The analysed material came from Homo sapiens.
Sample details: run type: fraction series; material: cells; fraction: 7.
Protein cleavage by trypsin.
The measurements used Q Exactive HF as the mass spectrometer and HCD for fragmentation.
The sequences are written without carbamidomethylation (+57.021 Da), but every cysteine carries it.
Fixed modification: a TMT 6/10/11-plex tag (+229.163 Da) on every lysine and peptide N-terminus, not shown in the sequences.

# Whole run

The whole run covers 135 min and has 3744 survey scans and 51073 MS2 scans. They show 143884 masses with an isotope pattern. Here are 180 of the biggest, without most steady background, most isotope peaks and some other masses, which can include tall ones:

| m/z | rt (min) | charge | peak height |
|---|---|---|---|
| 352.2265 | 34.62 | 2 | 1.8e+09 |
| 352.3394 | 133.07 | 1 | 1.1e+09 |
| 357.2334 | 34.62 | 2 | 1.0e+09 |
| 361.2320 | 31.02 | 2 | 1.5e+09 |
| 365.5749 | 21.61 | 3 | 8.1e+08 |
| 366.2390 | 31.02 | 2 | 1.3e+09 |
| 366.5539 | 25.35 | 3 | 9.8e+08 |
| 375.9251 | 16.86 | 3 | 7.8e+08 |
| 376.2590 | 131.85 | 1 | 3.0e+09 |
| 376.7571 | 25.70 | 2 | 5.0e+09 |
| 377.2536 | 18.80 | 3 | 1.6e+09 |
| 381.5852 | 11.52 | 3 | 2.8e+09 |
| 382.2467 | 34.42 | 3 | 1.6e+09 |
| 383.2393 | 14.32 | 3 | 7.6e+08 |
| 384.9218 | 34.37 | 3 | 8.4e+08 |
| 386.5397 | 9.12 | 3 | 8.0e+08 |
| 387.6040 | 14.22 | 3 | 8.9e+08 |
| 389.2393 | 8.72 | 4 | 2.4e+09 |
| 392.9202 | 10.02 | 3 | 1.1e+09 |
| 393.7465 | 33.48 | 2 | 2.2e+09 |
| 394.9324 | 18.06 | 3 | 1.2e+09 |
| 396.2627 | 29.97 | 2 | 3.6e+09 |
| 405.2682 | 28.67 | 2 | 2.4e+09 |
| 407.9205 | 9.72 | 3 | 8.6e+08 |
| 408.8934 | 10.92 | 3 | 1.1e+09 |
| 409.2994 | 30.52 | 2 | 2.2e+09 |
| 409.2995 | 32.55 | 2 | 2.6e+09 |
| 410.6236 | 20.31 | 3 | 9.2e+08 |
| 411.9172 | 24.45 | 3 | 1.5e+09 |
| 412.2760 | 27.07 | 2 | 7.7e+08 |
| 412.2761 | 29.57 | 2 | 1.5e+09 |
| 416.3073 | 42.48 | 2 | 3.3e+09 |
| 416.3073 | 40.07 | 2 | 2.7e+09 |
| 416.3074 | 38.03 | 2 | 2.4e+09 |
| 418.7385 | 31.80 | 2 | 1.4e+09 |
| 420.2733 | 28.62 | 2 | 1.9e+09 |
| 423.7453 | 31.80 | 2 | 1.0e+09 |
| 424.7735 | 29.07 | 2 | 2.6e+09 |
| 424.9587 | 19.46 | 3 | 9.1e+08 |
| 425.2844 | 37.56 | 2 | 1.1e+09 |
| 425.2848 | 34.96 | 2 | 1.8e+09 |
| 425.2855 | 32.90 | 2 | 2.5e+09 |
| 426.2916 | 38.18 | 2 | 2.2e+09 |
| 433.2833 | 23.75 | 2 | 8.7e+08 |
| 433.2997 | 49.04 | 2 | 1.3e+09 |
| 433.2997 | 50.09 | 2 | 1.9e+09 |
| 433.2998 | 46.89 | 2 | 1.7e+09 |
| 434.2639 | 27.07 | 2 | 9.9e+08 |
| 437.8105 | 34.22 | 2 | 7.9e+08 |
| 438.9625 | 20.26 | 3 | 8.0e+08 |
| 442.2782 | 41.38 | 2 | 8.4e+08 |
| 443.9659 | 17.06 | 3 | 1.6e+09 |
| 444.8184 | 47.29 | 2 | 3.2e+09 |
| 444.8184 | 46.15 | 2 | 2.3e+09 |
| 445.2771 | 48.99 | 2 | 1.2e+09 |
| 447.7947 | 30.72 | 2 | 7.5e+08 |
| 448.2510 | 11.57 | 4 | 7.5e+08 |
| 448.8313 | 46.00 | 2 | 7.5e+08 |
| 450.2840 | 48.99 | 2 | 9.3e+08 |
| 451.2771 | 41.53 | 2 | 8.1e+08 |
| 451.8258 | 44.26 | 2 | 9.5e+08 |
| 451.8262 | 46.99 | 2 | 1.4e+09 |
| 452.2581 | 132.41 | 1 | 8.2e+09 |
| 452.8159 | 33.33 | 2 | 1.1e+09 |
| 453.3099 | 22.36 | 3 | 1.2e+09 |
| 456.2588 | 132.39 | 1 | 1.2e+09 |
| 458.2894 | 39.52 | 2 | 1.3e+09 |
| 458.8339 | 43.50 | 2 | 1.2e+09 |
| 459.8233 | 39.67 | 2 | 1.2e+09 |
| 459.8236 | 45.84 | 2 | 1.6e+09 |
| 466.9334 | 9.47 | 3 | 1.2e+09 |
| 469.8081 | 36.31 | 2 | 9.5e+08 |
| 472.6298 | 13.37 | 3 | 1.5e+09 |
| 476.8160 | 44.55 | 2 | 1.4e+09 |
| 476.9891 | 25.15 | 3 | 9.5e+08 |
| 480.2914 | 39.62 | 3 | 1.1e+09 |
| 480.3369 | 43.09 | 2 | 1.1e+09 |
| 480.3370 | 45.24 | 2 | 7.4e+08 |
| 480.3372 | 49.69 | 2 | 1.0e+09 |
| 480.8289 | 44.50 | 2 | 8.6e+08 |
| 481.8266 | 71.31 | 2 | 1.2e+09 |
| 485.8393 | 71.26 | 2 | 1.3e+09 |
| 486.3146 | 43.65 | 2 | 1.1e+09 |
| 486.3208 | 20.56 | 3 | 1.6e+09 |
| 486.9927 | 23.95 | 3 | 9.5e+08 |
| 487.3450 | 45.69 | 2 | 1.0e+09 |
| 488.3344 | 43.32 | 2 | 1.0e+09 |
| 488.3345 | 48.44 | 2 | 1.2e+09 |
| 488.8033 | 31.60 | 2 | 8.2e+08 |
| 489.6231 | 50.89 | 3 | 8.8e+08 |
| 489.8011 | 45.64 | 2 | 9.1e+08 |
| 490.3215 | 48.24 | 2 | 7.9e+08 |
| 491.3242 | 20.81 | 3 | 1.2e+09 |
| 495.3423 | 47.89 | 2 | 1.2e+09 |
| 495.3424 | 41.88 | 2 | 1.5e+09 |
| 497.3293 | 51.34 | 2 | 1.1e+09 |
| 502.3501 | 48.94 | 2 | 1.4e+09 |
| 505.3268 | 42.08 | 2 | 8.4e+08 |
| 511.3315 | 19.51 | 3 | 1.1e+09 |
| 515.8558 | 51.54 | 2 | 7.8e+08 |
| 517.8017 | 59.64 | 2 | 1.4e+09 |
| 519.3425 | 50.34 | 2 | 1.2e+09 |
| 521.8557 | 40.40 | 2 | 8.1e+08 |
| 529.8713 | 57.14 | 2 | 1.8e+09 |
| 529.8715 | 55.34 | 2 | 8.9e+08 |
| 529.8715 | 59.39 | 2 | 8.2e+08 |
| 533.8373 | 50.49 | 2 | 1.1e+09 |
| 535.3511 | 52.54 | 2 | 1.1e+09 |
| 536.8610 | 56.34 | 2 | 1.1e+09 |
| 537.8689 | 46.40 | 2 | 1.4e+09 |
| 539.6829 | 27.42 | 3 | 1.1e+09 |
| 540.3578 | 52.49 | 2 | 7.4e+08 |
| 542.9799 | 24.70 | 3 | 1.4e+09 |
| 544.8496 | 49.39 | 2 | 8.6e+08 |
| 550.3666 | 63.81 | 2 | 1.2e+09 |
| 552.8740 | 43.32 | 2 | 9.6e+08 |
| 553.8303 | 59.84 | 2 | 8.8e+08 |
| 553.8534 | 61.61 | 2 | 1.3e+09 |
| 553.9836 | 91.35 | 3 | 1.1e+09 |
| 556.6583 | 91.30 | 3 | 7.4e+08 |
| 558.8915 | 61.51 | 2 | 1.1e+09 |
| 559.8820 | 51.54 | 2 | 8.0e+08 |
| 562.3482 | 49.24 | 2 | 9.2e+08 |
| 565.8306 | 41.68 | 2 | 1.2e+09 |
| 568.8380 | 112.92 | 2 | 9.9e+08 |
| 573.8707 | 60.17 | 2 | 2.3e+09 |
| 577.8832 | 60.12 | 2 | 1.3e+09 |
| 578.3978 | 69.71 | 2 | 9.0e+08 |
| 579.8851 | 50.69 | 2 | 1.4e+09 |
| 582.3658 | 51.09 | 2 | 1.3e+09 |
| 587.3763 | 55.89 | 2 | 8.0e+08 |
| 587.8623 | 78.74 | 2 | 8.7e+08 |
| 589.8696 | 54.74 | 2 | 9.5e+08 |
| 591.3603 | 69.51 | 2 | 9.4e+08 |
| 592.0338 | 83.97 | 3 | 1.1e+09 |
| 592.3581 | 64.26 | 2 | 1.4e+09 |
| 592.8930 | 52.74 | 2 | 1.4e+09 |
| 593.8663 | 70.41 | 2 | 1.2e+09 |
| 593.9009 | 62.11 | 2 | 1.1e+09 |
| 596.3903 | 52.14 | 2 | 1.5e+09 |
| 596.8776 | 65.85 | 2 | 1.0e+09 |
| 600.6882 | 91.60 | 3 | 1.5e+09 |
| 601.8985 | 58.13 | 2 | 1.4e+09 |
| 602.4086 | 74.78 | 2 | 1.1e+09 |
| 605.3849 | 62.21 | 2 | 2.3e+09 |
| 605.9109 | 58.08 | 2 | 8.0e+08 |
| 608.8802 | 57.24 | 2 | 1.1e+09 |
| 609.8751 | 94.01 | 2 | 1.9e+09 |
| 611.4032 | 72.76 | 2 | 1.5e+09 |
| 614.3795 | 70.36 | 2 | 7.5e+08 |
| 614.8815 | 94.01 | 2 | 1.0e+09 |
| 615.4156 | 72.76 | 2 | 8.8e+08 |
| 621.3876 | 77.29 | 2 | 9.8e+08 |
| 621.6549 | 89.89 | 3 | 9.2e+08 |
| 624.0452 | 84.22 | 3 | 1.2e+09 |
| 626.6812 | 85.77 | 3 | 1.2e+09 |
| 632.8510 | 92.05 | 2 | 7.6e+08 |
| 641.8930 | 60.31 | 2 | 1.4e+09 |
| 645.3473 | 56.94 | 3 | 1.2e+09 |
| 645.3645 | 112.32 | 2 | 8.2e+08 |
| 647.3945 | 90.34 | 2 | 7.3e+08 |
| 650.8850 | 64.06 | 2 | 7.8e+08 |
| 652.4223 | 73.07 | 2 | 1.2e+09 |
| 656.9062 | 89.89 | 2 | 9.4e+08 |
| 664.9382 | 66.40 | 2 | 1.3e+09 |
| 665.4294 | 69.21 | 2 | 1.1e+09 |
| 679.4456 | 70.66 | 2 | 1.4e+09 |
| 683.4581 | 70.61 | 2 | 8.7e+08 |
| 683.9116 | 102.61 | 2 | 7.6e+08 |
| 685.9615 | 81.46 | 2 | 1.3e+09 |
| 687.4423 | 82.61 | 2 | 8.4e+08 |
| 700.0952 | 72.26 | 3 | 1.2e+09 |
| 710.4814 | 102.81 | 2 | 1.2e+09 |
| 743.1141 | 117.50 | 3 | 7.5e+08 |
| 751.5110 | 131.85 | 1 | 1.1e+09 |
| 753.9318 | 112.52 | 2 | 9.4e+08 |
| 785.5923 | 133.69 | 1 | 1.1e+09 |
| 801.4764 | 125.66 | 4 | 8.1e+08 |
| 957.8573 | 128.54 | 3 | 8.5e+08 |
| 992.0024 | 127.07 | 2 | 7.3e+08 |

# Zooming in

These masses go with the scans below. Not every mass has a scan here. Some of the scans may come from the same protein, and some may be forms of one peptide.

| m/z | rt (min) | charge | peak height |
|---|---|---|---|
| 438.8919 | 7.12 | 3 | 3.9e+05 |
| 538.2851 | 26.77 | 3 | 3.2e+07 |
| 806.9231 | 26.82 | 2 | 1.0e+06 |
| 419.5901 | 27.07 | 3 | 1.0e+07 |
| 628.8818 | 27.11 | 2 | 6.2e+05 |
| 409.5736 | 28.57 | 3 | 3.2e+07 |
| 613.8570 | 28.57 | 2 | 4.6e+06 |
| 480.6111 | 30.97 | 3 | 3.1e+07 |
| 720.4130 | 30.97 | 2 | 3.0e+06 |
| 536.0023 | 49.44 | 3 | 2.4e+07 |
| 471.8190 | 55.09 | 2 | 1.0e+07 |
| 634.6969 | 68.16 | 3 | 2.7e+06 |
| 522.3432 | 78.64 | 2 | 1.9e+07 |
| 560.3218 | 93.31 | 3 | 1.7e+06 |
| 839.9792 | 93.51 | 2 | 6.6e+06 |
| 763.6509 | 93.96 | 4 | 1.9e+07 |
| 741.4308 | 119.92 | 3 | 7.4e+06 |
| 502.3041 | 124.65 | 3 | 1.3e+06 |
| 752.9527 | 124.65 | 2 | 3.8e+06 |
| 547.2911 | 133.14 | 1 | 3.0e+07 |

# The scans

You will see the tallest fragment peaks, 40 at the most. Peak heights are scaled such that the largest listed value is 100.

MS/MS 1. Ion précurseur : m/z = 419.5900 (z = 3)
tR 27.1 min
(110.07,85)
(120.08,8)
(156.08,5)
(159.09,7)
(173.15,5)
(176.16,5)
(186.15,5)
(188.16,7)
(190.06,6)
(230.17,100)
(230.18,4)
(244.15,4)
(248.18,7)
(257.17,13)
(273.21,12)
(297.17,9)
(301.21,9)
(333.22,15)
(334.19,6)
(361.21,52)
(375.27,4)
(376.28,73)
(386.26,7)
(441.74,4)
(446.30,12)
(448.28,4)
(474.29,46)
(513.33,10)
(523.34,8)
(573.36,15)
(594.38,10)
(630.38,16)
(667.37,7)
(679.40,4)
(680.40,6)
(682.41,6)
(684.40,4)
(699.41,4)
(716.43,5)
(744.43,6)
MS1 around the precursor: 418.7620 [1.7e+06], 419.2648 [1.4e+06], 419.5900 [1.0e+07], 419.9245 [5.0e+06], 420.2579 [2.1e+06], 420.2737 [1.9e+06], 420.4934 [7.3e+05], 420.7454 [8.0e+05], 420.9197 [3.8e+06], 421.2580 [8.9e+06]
Best hit: MIVGNHK (99%)
Matched peaks: H immonium = 110.07, intact tag = 230.17, y(2)²⁺ = 257.17, a(1) = 333.22, y(4)-NH3²⁺ = 334.19, b(1) = 361.21, y(1) = 376.28, a(2) = 446.30, b(2) = 474.29, y(2) = 513.33, b(3) = 573.36, b(4) = 630.38, y(4)-NH3 = 667.37, y(4) = 684.40, a(5) = 716.43, b(5) = 744.43

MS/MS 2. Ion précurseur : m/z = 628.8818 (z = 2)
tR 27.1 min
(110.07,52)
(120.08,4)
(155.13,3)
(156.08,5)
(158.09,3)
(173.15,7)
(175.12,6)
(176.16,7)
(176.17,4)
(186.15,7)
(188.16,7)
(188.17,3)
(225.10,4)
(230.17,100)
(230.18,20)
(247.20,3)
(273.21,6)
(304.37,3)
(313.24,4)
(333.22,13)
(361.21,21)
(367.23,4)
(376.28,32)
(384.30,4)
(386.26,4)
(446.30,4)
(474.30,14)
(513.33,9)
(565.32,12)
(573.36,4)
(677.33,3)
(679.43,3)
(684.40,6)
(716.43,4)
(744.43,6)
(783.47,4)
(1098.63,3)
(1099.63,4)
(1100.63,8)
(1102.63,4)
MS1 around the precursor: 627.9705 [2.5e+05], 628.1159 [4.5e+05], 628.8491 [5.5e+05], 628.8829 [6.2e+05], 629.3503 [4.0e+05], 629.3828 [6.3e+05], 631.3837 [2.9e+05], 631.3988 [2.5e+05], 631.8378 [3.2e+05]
The same neutral mass as scan 1, at another charge and at about the same time. Shared peaks include scan 1's b(1), b(2), b(3), b(5), y(1), y(2) and y(4).
Best hit: MIVGNHK (98%)
Matched peaks: H immonium = 110.07, intact tag = 230.17, a(1) = 333.22, b(1) = 361.21, y(1) = 376.28, a(2) = 446.30, b(2) = 474.30, y(2) = 513.33, b(3) = 573.36, y(4) = 684.40, a(5) = 716.43, b(5) = 744.43, y(5) = 783.47

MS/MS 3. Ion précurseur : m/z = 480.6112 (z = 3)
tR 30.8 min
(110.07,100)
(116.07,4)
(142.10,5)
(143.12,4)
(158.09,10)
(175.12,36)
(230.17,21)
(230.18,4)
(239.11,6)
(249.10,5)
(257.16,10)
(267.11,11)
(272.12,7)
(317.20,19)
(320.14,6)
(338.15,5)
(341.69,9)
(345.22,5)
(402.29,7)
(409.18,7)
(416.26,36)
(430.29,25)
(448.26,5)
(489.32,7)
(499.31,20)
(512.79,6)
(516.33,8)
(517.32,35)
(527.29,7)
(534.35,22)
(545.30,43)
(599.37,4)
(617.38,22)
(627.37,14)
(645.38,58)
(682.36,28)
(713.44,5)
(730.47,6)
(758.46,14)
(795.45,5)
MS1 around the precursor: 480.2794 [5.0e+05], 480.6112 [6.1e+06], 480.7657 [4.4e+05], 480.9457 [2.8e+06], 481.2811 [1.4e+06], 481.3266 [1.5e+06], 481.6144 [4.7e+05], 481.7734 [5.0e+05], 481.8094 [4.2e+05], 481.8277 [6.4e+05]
Best hit: SLSQIHEAAVR (99%)
Matched peaks: H immonium = 110.07, y(1)-NH3 = 158.09, y(1) = 175.12, intact tag = 230.17, int(HE-CO) = 239.11, int(HE-H2O) = 249.10, y(2)-NH3 = 257.16, int(HE) = 267.11, int(EAA) = 272.12, b(1) = 317.20, int(HEA-H2O) = 320.14, int(HEA) = 338.15, y(6)²⁺ = 341.69, y(3) = 345.22, a(2) = 402.29, int(HEAA) = 409.18, y(4) = 416.26, b(2) = 430.29, b(6)²⁺ = 448.26, a(3) = 489.32, b(3)-H2O = 499.31, b(7)²⁺ = 512.79, b(3) = 517.32, y(5)-H2O = 527.29, y(5) = 545.30, a(4) = 617.38, b(4)-H2O = 627.37, b(4) = 645.38, y(6) = 682.36, a(5) = 730.47, b(5) = 758.46, y(7) = 795.45

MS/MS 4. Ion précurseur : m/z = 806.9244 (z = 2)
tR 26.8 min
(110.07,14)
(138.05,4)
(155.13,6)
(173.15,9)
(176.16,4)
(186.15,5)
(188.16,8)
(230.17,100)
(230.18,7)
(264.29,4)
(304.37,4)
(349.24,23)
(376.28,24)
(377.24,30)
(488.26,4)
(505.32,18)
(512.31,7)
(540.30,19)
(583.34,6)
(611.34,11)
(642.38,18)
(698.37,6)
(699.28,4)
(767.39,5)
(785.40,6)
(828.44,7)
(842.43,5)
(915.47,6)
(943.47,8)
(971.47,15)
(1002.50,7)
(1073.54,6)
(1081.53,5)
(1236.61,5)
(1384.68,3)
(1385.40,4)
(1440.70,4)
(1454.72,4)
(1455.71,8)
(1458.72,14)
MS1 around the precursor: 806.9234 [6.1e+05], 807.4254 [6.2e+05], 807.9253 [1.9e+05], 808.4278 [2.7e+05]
Best hit: FYASSGEHEK (99%)
Matched peaks: H immonium = 110.07, intact tag = 230.17, a(1) = 349.24, y(1) = 376.28, b(1) = 377.24, y(2) = 505.32, a(2) = 512.31, b(2) = 540.30, a(3) = 583.34, b(3) = 611.34, y(3) = 642.38, b(4) = 698.37, b(5)-H2O = 767.39, b(5) = 785.40, y(5) = 828.44, b(6) = 842.43, y(6) = 915.47, a(7) = 943.47, b(7) = 971.47, y(7) = 1002.50, y(8) = 1073.54, y(9) = 1236.61

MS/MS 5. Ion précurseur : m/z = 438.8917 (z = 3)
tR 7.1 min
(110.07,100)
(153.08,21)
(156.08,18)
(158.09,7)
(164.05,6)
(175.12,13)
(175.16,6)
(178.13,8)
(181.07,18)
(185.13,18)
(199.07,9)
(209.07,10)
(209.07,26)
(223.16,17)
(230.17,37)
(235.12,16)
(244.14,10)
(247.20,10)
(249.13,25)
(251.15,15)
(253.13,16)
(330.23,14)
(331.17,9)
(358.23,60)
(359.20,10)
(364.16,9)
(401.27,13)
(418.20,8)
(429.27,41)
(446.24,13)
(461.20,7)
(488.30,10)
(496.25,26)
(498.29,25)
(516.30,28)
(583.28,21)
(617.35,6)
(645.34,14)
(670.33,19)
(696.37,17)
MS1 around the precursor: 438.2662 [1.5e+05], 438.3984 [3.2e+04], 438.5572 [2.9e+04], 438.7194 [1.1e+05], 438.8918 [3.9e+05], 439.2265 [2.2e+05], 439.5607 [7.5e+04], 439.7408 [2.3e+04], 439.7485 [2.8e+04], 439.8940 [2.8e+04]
Best hit: QASESSSRPH (80%)
Matched peaks: H immonium = 110.07, y(1) = 156.08, intact tag = 230.17, y(2)-H2O = 235.12, int(SR) = 244.14, y(2) = 253.13, a(1) = 330.23, int(SSR) = 331.17, b(1) = 358.23, a(2) = 401.27, int(SSSR) = 418.20, b(2) = 429.27, a(3) = 488.30, b(3)-H2O = 498.29, b(3) = 516.30, a(4) = 617.35, b(4) = 645.34, y(6) = 670.33

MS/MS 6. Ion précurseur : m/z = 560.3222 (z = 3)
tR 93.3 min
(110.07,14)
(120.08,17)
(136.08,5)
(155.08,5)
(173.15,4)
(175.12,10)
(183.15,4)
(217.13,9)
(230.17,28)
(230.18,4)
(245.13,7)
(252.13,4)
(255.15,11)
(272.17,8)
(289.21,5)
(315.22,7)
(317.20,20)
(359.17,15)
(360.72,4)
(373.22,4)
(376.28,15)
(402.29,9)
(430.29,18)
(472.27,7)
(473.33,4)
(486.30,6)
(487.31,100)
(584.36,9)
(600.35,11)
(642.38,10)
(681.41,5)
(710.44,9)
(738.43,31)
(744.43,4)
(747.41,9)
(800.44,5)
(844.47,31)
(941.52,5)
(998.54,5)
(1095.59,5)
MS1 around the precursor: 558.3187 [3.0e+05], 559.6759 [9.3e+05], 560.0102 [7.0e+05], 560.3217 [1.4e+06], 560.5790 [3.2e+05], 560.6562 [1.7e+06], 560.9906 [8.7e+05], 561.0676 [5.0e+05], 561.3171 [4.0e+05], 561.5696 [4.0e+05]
Best hit: SLGPPGPPFNITPR (99%)
Matched peaks: F immonium = 120.08, int(GP) = 155.08, y(1) = 175.12, int(PF-CO) = 217.13, intact tag = 230.17, int(PF) = 245.13, int(GPP) = 252.13, y(2)-NH3 = 255.15, y(2) = 272.17, a(1) = 289.21, b(1) = 317.20, int(PFN) = 359.17, y(3) = 373.22, a(2) = 402.29, b(2) = 430.29, y(4) = 486.30, b(3) = 487.31, b(4) = 584.36, y(5) = 600.35, b(5) = 681.41, a(6) = 710.44, b(6) = 738.43, y(6) = 747.41, y(7) = 844.47, y(8) = 941.52, y(9) = 998.54, y(10) = 1095.59

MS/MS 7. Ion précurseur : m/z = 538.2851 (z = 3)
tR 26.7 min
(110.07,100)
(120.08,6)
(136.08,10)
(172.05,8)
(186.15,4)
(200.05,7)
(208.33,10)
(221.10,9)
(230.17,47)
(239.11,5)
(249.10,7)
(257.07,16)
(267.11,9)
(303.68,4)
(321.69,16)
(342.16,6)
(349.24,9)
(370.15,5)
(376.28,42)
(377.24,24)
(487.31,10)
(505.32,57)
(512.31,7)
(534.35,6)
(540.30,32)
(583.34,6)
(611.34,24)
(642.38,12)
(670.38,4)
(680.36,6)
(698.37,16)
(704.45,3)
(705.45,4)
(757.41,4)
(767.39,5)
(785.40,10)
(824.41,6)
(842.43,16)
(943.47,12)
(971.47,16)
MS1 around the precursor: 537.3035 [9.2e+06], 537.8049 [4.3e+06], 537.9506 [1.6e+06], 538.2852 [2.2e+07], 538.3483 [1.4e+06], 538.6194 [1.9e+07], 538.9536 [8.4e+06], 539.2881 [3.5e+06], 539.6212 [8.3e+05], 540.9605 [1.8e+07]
Same neutral mass as scan 4, in a different charge state and at about the same time. Shared peaks include scan 4's b(3), b(4), b(5), b(6), b(7), y(1), y(2) and y(3).
Best hit: FYASSGEHEK (99%)
Matched peaks: H immonium = 110.07, F immonium = 120.08, Y immonium = 136.08, intact tag = 230.17, int(EH-CO) = 239.11, int(EH-H2O) = 249.10, int(EH) = 267.11, y(3)²⁺ = 321.69, a(1) = 349.24, y(1) = 376.28, b(1) = 377.24, y(2)-H2O = 487.31, y(2) = 505.32, a(2) = 512.31, b(2) = 540.30, a(3) = 583.34, b(3) = 611.34, y(3) = 642.38, a(4) = 670.38, b(4)-H2O = 680.36, b(4) = 698.37, a(5) = 757.41, b(5)-H2O = 767.39, b(5) = 785.40, b(6)-H2O = 824.41, b(6) = 842.43, a(7) = 943.47, b(7) = 971.47

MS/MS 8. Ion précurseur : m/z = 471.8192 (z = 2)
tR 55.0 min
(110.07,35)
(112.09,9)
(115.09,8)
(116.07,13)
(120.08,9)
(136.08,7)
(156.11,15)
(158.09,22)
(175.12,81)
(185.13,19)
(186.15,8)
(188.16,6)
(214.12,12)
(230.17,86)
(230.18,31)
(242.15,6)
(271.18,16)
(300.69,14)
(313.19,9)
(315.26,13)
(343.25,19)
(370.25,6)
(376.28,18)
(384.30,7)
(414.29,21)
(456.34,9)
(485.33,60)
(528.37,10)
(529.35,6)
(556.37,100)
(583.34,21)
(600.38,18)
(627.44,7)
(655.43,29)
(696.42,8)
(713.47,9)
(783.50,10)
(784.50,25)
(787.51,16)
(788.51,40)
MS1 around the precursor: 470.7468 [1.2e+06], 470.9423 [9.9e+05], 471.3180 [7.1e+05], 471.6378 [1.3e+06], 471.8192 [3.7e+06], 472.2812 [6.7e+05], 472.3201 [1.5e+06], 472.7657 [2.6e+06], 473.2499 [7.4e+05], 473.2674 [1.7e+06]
Best hit: LAAAVLR (99%)
Matched peaks: R-NH3 immonium = 112.09, y(1)-NH3 = 158.09, y(1) = 175.12, int(AAA) = 214.12, intact tag = 230.17, int(AAV) = 242.15, y(2)-NH3 = 271.18, int(AAAV) = 313.19, a(1) = 315.26, b(1) = 343.25, y(3)-NH3 = 370.25, b(2) = 414.29, b(3) = 485.33, a(4) = 528.37, y(5) = 529.35, b(4) = 556.37, y(6) = 600.38, a(5) = 627.44, b(5) = 655.43

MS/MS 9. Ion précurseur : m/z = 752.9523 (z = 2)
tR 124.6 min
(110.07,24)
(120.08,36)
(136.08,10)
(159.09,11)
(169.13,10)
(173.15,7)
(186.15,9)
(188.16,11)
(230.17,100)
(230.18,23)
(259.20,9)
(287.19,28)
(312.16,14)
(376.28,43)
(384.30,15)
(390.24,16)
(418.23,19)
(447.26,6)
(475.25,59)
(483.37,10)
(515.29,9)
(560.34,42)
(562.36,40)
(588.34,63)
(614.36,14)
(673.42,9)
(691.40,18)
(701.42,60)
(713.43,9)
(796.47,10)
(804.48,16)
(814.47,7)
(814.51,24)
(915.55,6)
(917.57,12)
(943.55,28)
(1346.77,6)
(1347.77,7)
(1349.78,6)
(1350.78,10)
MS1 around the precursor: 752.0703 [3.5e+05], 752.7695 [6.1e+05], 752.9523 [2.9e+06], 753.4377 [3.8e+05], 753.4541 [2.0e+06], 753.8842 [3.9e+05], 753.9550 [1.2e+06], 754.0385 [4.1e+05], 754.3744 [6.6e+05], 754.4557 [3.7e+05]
Best hit: GMGILLEWK (99%)
Matched peaks: W immonium = 159.09, intact tag = 230.17, a(1) = 259.20, b(1) = 287.19, y(1) = 376.28, a(2) = 390.24, b(2) = 418.23, a(3) = 447.26, b(3) = 475.25, a(4) = 560.34, y(2) = 562.36, b(4) = 588.34, a(5) = 673.42, y(3) = 691.40, b(5) = 701.42, y(4) = 804.48, b(6) = 814.51, a(7) = 915.55, y(5) = 917.57, b(7) = 943.55

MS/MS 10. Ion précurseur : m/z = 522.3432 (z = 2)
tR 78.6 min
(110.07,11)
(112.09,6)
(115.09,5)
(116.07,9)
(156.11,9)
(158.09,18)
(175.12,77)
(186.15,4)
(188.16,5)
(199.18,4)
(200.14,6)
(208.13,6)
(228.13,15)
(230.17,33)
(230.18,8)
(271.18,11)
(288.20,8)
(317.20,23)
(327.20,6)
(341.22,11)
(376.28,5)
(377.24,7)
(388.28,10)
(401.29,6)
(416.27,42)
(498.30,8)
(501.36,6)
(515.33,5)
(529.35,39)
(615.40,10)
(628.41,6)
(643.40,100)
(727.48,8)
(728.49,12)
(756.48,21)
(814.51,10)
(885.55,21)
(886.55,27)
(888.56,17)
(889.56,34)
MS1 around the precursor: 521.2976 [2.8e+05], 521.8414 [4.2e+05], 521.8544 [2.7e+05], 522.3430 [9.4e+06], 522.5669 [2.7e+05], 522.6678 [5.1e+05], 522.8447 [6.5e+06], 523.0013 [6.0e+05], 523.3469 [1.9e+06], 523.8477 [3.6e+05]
Best hit: SVINLLR (99%)
Matched peaks: R-NH3 immonium = 112.09, y(1)-NH3 = 158.09, y(1) = 175.12, int(IN-CO) = 200.14, int(IN) = 228.13, intact tag = 230.17, y(2)-NH3 = 271.18, y(2) = 288.20, b(1) = 317.20, int(VIN) = 327.20, int(INL) = 341.22, a(2) = 388.28, y(3) = 401.29, b(2) = 416.27, y(4)-NH3 = 498.30, a(3) = 501.36, y(4) = 515.33, b(3) = 529.35, a(4) = 615.40, y(5) = 628.41, b(4) = 643.40, y(6) = 727.48, a(5) = 728.49, b(5) = 756.48

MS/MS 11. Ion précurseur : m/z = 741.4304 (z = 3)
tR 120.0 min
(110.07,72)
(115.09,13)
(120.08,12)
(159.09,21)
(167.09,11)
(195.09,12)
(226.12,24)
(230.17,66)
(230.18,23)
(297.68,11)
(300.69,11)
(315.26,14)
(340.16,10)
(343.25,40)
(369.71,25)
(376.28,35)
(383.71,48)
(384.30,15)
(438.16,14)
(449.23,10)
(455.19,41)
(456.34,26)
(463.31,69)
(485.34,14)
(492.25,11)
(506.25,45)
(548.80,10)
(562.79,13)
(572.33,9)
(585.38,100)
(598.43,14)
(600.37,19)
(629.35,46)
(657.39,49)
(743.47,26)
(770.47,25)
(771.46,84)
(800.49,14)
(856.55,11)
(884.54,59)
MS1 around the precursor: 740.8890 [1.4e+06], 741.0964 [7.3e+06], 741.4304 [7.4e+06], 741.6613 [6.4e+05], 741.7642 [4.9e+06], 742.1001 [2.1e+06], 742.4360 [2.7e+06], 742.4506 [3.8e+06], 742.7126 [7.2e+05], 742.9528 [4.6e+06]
Best hit: LIEWLPQNDLLGHSK selected as M+1 (98%)
Matched peaks: H immonium = 110.07, W immonium = 159.09, int(GH-CO) = 167.09, int(GH) = 195.09, int(PQ) = 226.12, intact tag = 230.17, y(3)²⁺ = 300.69, a(1) = 315.26, int(PQN) = 340.16, b(1) = 343.25, y(1) = 376.28, int(PQND) = 455.19, b(2) = 456.34, y(2) = 463.31, b(3) = 585.38, y(3) = 600.37, y(4) = 657.39, a(4) = 743.47, y(5) = 770.47, b(4) = 771.46, a(5) = 856.55, b(5) = 884.54

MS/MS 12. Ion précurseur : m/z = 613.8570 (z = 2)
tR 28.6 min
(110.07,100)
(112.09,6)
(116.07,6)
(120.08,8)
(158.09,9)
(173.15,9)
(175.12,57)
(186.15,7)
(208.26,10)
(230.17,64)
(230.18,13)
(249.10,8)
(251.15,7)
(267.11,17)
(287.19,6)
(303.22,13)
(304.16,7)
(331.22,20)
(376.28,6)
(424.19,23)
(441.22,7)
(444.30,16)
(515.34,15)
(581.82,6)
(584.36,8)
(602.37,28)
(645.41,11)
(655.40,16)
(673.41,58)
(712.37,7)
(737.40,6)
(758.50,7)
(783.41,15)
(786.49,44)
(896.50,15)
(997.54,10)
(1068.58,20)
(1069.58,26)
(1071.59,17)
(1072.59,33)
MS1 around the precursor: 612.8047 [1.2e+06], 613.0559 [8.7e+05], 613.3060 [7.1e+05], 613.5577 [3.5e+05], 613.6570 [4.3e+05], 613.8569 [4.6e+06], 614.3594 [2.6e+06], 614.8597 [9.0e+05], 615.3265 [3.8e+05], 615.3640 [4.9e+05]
Best hit: TLASALHER (99%)
Matched peaks: H immonium = 110.07, R-NH3 immonium = 112.09, y(1)-NH3 = 158.09, y(1) = 175.12, intact tag = 230.17, int(HE-H2O) = 249.10, int(LH) = 251.15, int(HE) = 267.11, a(1) = 303.22, y(2) = 304.16, b(1) = 331.22, y(3)-NH3 = 424.19, y(3) = 441.22, b(2) = 444.30, b(3) = 515.34, b(4)-H2O = 584.36, b(4) = 602.37, a(5) = 645.41, b(5)-H2O = 655.40, b(5) = 673.41, y(6) = 712.37, a(6) = 758.50, y(7) = 783.41, b(6) = 786.49, y(8) = 896.50

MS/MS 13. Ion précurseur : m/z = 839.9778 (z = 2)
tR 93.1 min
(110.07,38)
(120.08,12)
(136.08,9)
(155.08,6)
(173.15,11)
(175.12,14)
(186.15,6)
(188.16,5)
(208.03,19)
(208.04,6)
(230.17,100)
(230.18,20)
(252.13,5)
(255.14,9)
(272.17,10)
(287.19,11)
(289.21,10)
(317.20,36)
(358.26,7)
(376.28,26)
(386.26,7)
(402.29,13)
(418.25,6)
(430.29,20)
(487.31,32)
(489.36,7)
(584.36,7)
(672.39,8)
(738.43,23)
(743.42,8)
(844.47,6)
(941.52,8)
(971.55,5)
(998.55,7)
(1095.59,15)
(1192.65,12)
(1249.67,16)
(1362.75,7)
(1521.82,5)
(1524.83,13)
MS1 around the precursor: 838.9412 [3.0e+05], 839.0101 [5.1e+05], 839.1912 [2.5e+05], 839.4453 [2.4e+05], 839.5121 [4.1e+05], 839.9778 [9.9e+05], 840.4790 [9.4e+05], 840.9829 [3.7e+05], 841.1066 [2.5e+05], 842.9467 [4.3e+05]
Same neutral mass as scan 6, at another charge and at about the same time. The peaks in common include that scan's b(4), b(6), y(1), y(2), y(7), y(8), y(9) and y(10).
Best hit: SLGPPGPPFNITPR (99%)
Matched peaks: F immonium = 120.08, int(GP) = 155.08, y(1) = 175.12, intact tag = 230.17, int(GPP) = 252.13, y(2)-NH3 = 255.14, y(2) = 272.17, a(1) = 289.21, b(1) = 317.20, a(2) = 402.29, b(2) = 430.29, b(3) = 487.31, b(4) = 584.36, b(6) = 738.43, y(7) = 844.47, y(8) = 941.52, y(9) = 998.55, y(10) = 1095.59, y(11) = 1192.65, y(12) = 1249.67, y(13) = 1362.75

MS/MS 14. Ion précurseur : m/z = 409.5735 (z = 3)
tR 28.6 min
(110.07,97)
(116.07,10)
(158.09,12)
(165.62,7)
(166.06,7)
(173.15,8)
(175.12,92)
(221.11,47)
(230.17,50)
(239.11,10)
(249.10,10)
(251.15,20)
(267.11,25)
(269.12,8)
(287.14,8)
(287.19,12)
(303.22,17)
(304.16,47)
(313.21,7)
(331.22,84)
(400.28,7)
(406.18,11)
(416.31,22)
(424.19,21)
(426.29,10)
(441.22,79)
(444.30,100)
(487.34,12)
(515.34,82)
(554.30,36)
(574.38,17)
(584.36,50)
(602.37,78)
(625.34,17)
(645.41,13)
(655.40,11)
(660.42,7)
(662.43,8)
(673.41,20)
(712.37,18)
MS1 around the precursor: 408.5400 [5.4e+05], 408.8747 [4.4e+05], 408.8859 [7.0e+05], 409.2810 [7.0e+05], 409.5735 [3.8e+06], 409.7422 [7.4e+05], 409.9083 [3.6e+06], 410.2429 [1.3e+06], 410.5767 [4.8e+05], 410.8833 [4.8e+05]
Same neutral mass as scan 12, at another charge and at about the same time. The peaks in common include scan 12's b(2), b(3), b(4), b(5), y(1), y(2), y(3) and y(6).
Best hit: TLASALHER (99%)
Matched peaks: H immonium = 110.07, y(1)-NH3 = 158.09, y(1) = 175.12, y(3)²⁺ = 221.11, intact tag = 230.17, int(HE-CO) = 239.11, int(HE-H2O) = 249.10, int(LH) = 251.15, int(HE) = 267.11, y(2)-NH3 = 287.14, a(1) = 303.22, y(2) = 304.16, b(1) = 331.22, a(2) = 416.31, y(3)-NH3 = 424.19, b(2)-H2O = 426.29, y(3) = 441.22, b(2) = 444.30, a(3) = 487.34, b(3) = 515.34, y(4) = 554.30, a(4) = 574.38, b(4)-H2O = 584.36, b(4) = 602.37, y(5) = 625.34, a(5) = 645.41, b(5)-H2O = 655.40, b(5) = 673.41, y(6) = 712.37

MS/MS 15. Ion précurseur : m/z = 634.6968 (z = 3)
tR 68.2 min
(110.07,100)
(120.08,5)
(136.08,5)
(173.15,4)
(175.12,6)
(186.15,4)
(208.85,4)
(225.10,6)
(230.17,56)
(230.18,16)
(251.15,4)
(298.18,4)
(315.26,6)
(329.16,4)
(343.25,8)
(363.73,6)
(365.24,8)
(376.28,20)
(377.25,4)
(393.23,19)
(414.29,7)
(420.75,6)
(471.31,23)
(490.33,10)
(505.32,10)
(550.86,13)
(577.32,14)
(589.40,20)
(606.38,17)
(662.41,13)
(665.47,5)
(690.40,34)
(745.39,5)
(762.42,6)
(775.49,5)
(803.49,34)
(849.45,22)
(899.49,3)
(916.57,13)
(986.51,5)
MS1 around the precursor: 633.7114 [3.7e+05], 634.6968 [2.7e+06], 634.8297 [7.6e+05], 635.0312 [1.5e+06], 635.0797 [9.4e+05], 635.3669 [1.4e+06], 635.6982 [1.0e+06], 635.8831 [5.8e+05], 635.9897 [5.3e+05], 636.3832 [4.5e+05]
Best hit: YPSLLLHSQEEK (99%)
Matched peaks: H immonium = 110.07, Y immonium = 136.08, int(HS) = 225.10, intact tag = 230.17, int(LH) = 251.15, int(PSL) = 298.18, a(1) = 365.24, y(1) = 376.28, b(1) = 393.23, y(2) = 505.32, b(3) = 577.32, a(4) = 662.41, b(4) = 690.40, y(4)-NH3 = 745.39, y(4) = 762.42, a(5) = 775.49, b(5) = 803.49, y(5) = 849.45, b(6) = 916.57, y(6) = 986.51

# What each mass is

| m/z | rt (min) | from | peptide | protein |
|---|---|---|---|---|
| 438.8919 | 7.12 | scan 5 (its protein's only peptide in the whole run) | QASESSSRPH (uncertain) | UCK2, if the peptide is right (rests on one peptide) |
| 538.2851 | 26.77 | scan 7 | FYASSGEHEK | MYOF |
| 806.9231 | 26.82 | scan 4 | FYASSGEHEK | MYOF |
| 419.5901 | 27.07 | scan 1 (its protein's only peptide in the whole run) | MIVGNHK | GPAT4 (rests on one peptide) |
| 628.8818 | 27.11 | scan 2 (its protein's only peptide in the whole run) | MIVGNHK | GPAT4 (rests on one peptide) |
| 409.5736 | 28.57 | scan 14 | TLASALHER | UGT8 |
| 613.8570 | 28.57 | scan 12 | TLASALHER | UGT8 |
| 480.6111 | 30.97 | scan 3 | SLSQIHEAAVR | MYOF |
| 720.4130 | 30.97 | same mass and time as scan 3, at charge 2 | SLSQIHEAAVR | MYOF |
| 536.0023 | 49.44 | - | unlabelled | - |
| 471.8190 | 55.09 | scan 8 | LAAAVLR | ANKHD1 |
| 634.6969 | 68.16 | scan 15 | YPSLLLHSQEEK | ANKHD1 |
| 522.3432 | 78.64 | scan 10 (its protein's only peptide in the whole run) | SVINLLR | RPE (or a close relative) (rests on one peptide) |
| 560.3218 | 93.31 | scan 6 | SLGPPGPPFNITPR | MYOF |
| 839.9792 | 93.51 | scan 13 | SLGPPGPPFNITPR | MYOF |
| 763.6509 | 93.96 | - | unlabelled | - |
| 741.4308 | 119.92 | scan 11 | LIEWLPQNDLLGHSK selected as M+1 | UGT8 |
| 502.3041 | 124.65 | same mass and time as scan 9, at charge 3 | GMGILLEWK | UGT8 |
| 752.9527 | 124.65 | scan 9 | GMGILLEWK | UGT8 |
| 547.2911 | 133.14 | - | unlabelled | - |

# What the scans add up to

- Scans 3, 4, 6, 7 and 13: 3 peptides of Myoferlin (MYOF, Q9NZM1). These scans cover residues 729-739, 1457-1466 and 1770-1783 of its 2061 residues.
- Scans 8 and 15: 2 peptides of Ankyrin repeat and KH domain-containing protein 1 (ANKHD1, Q8IWZ3). These scans cover residues 79-85 and 1625-1636 of its 2542 residues.
- Scans 9, 11, 12 and 14: 3 peptides of 2-hydroxyacylsphingosine 1-beta-galactosyltransferase (UGT8, Q16880). These scans cover residues 40-48, 337-351 and 394-402 of its 541 residues.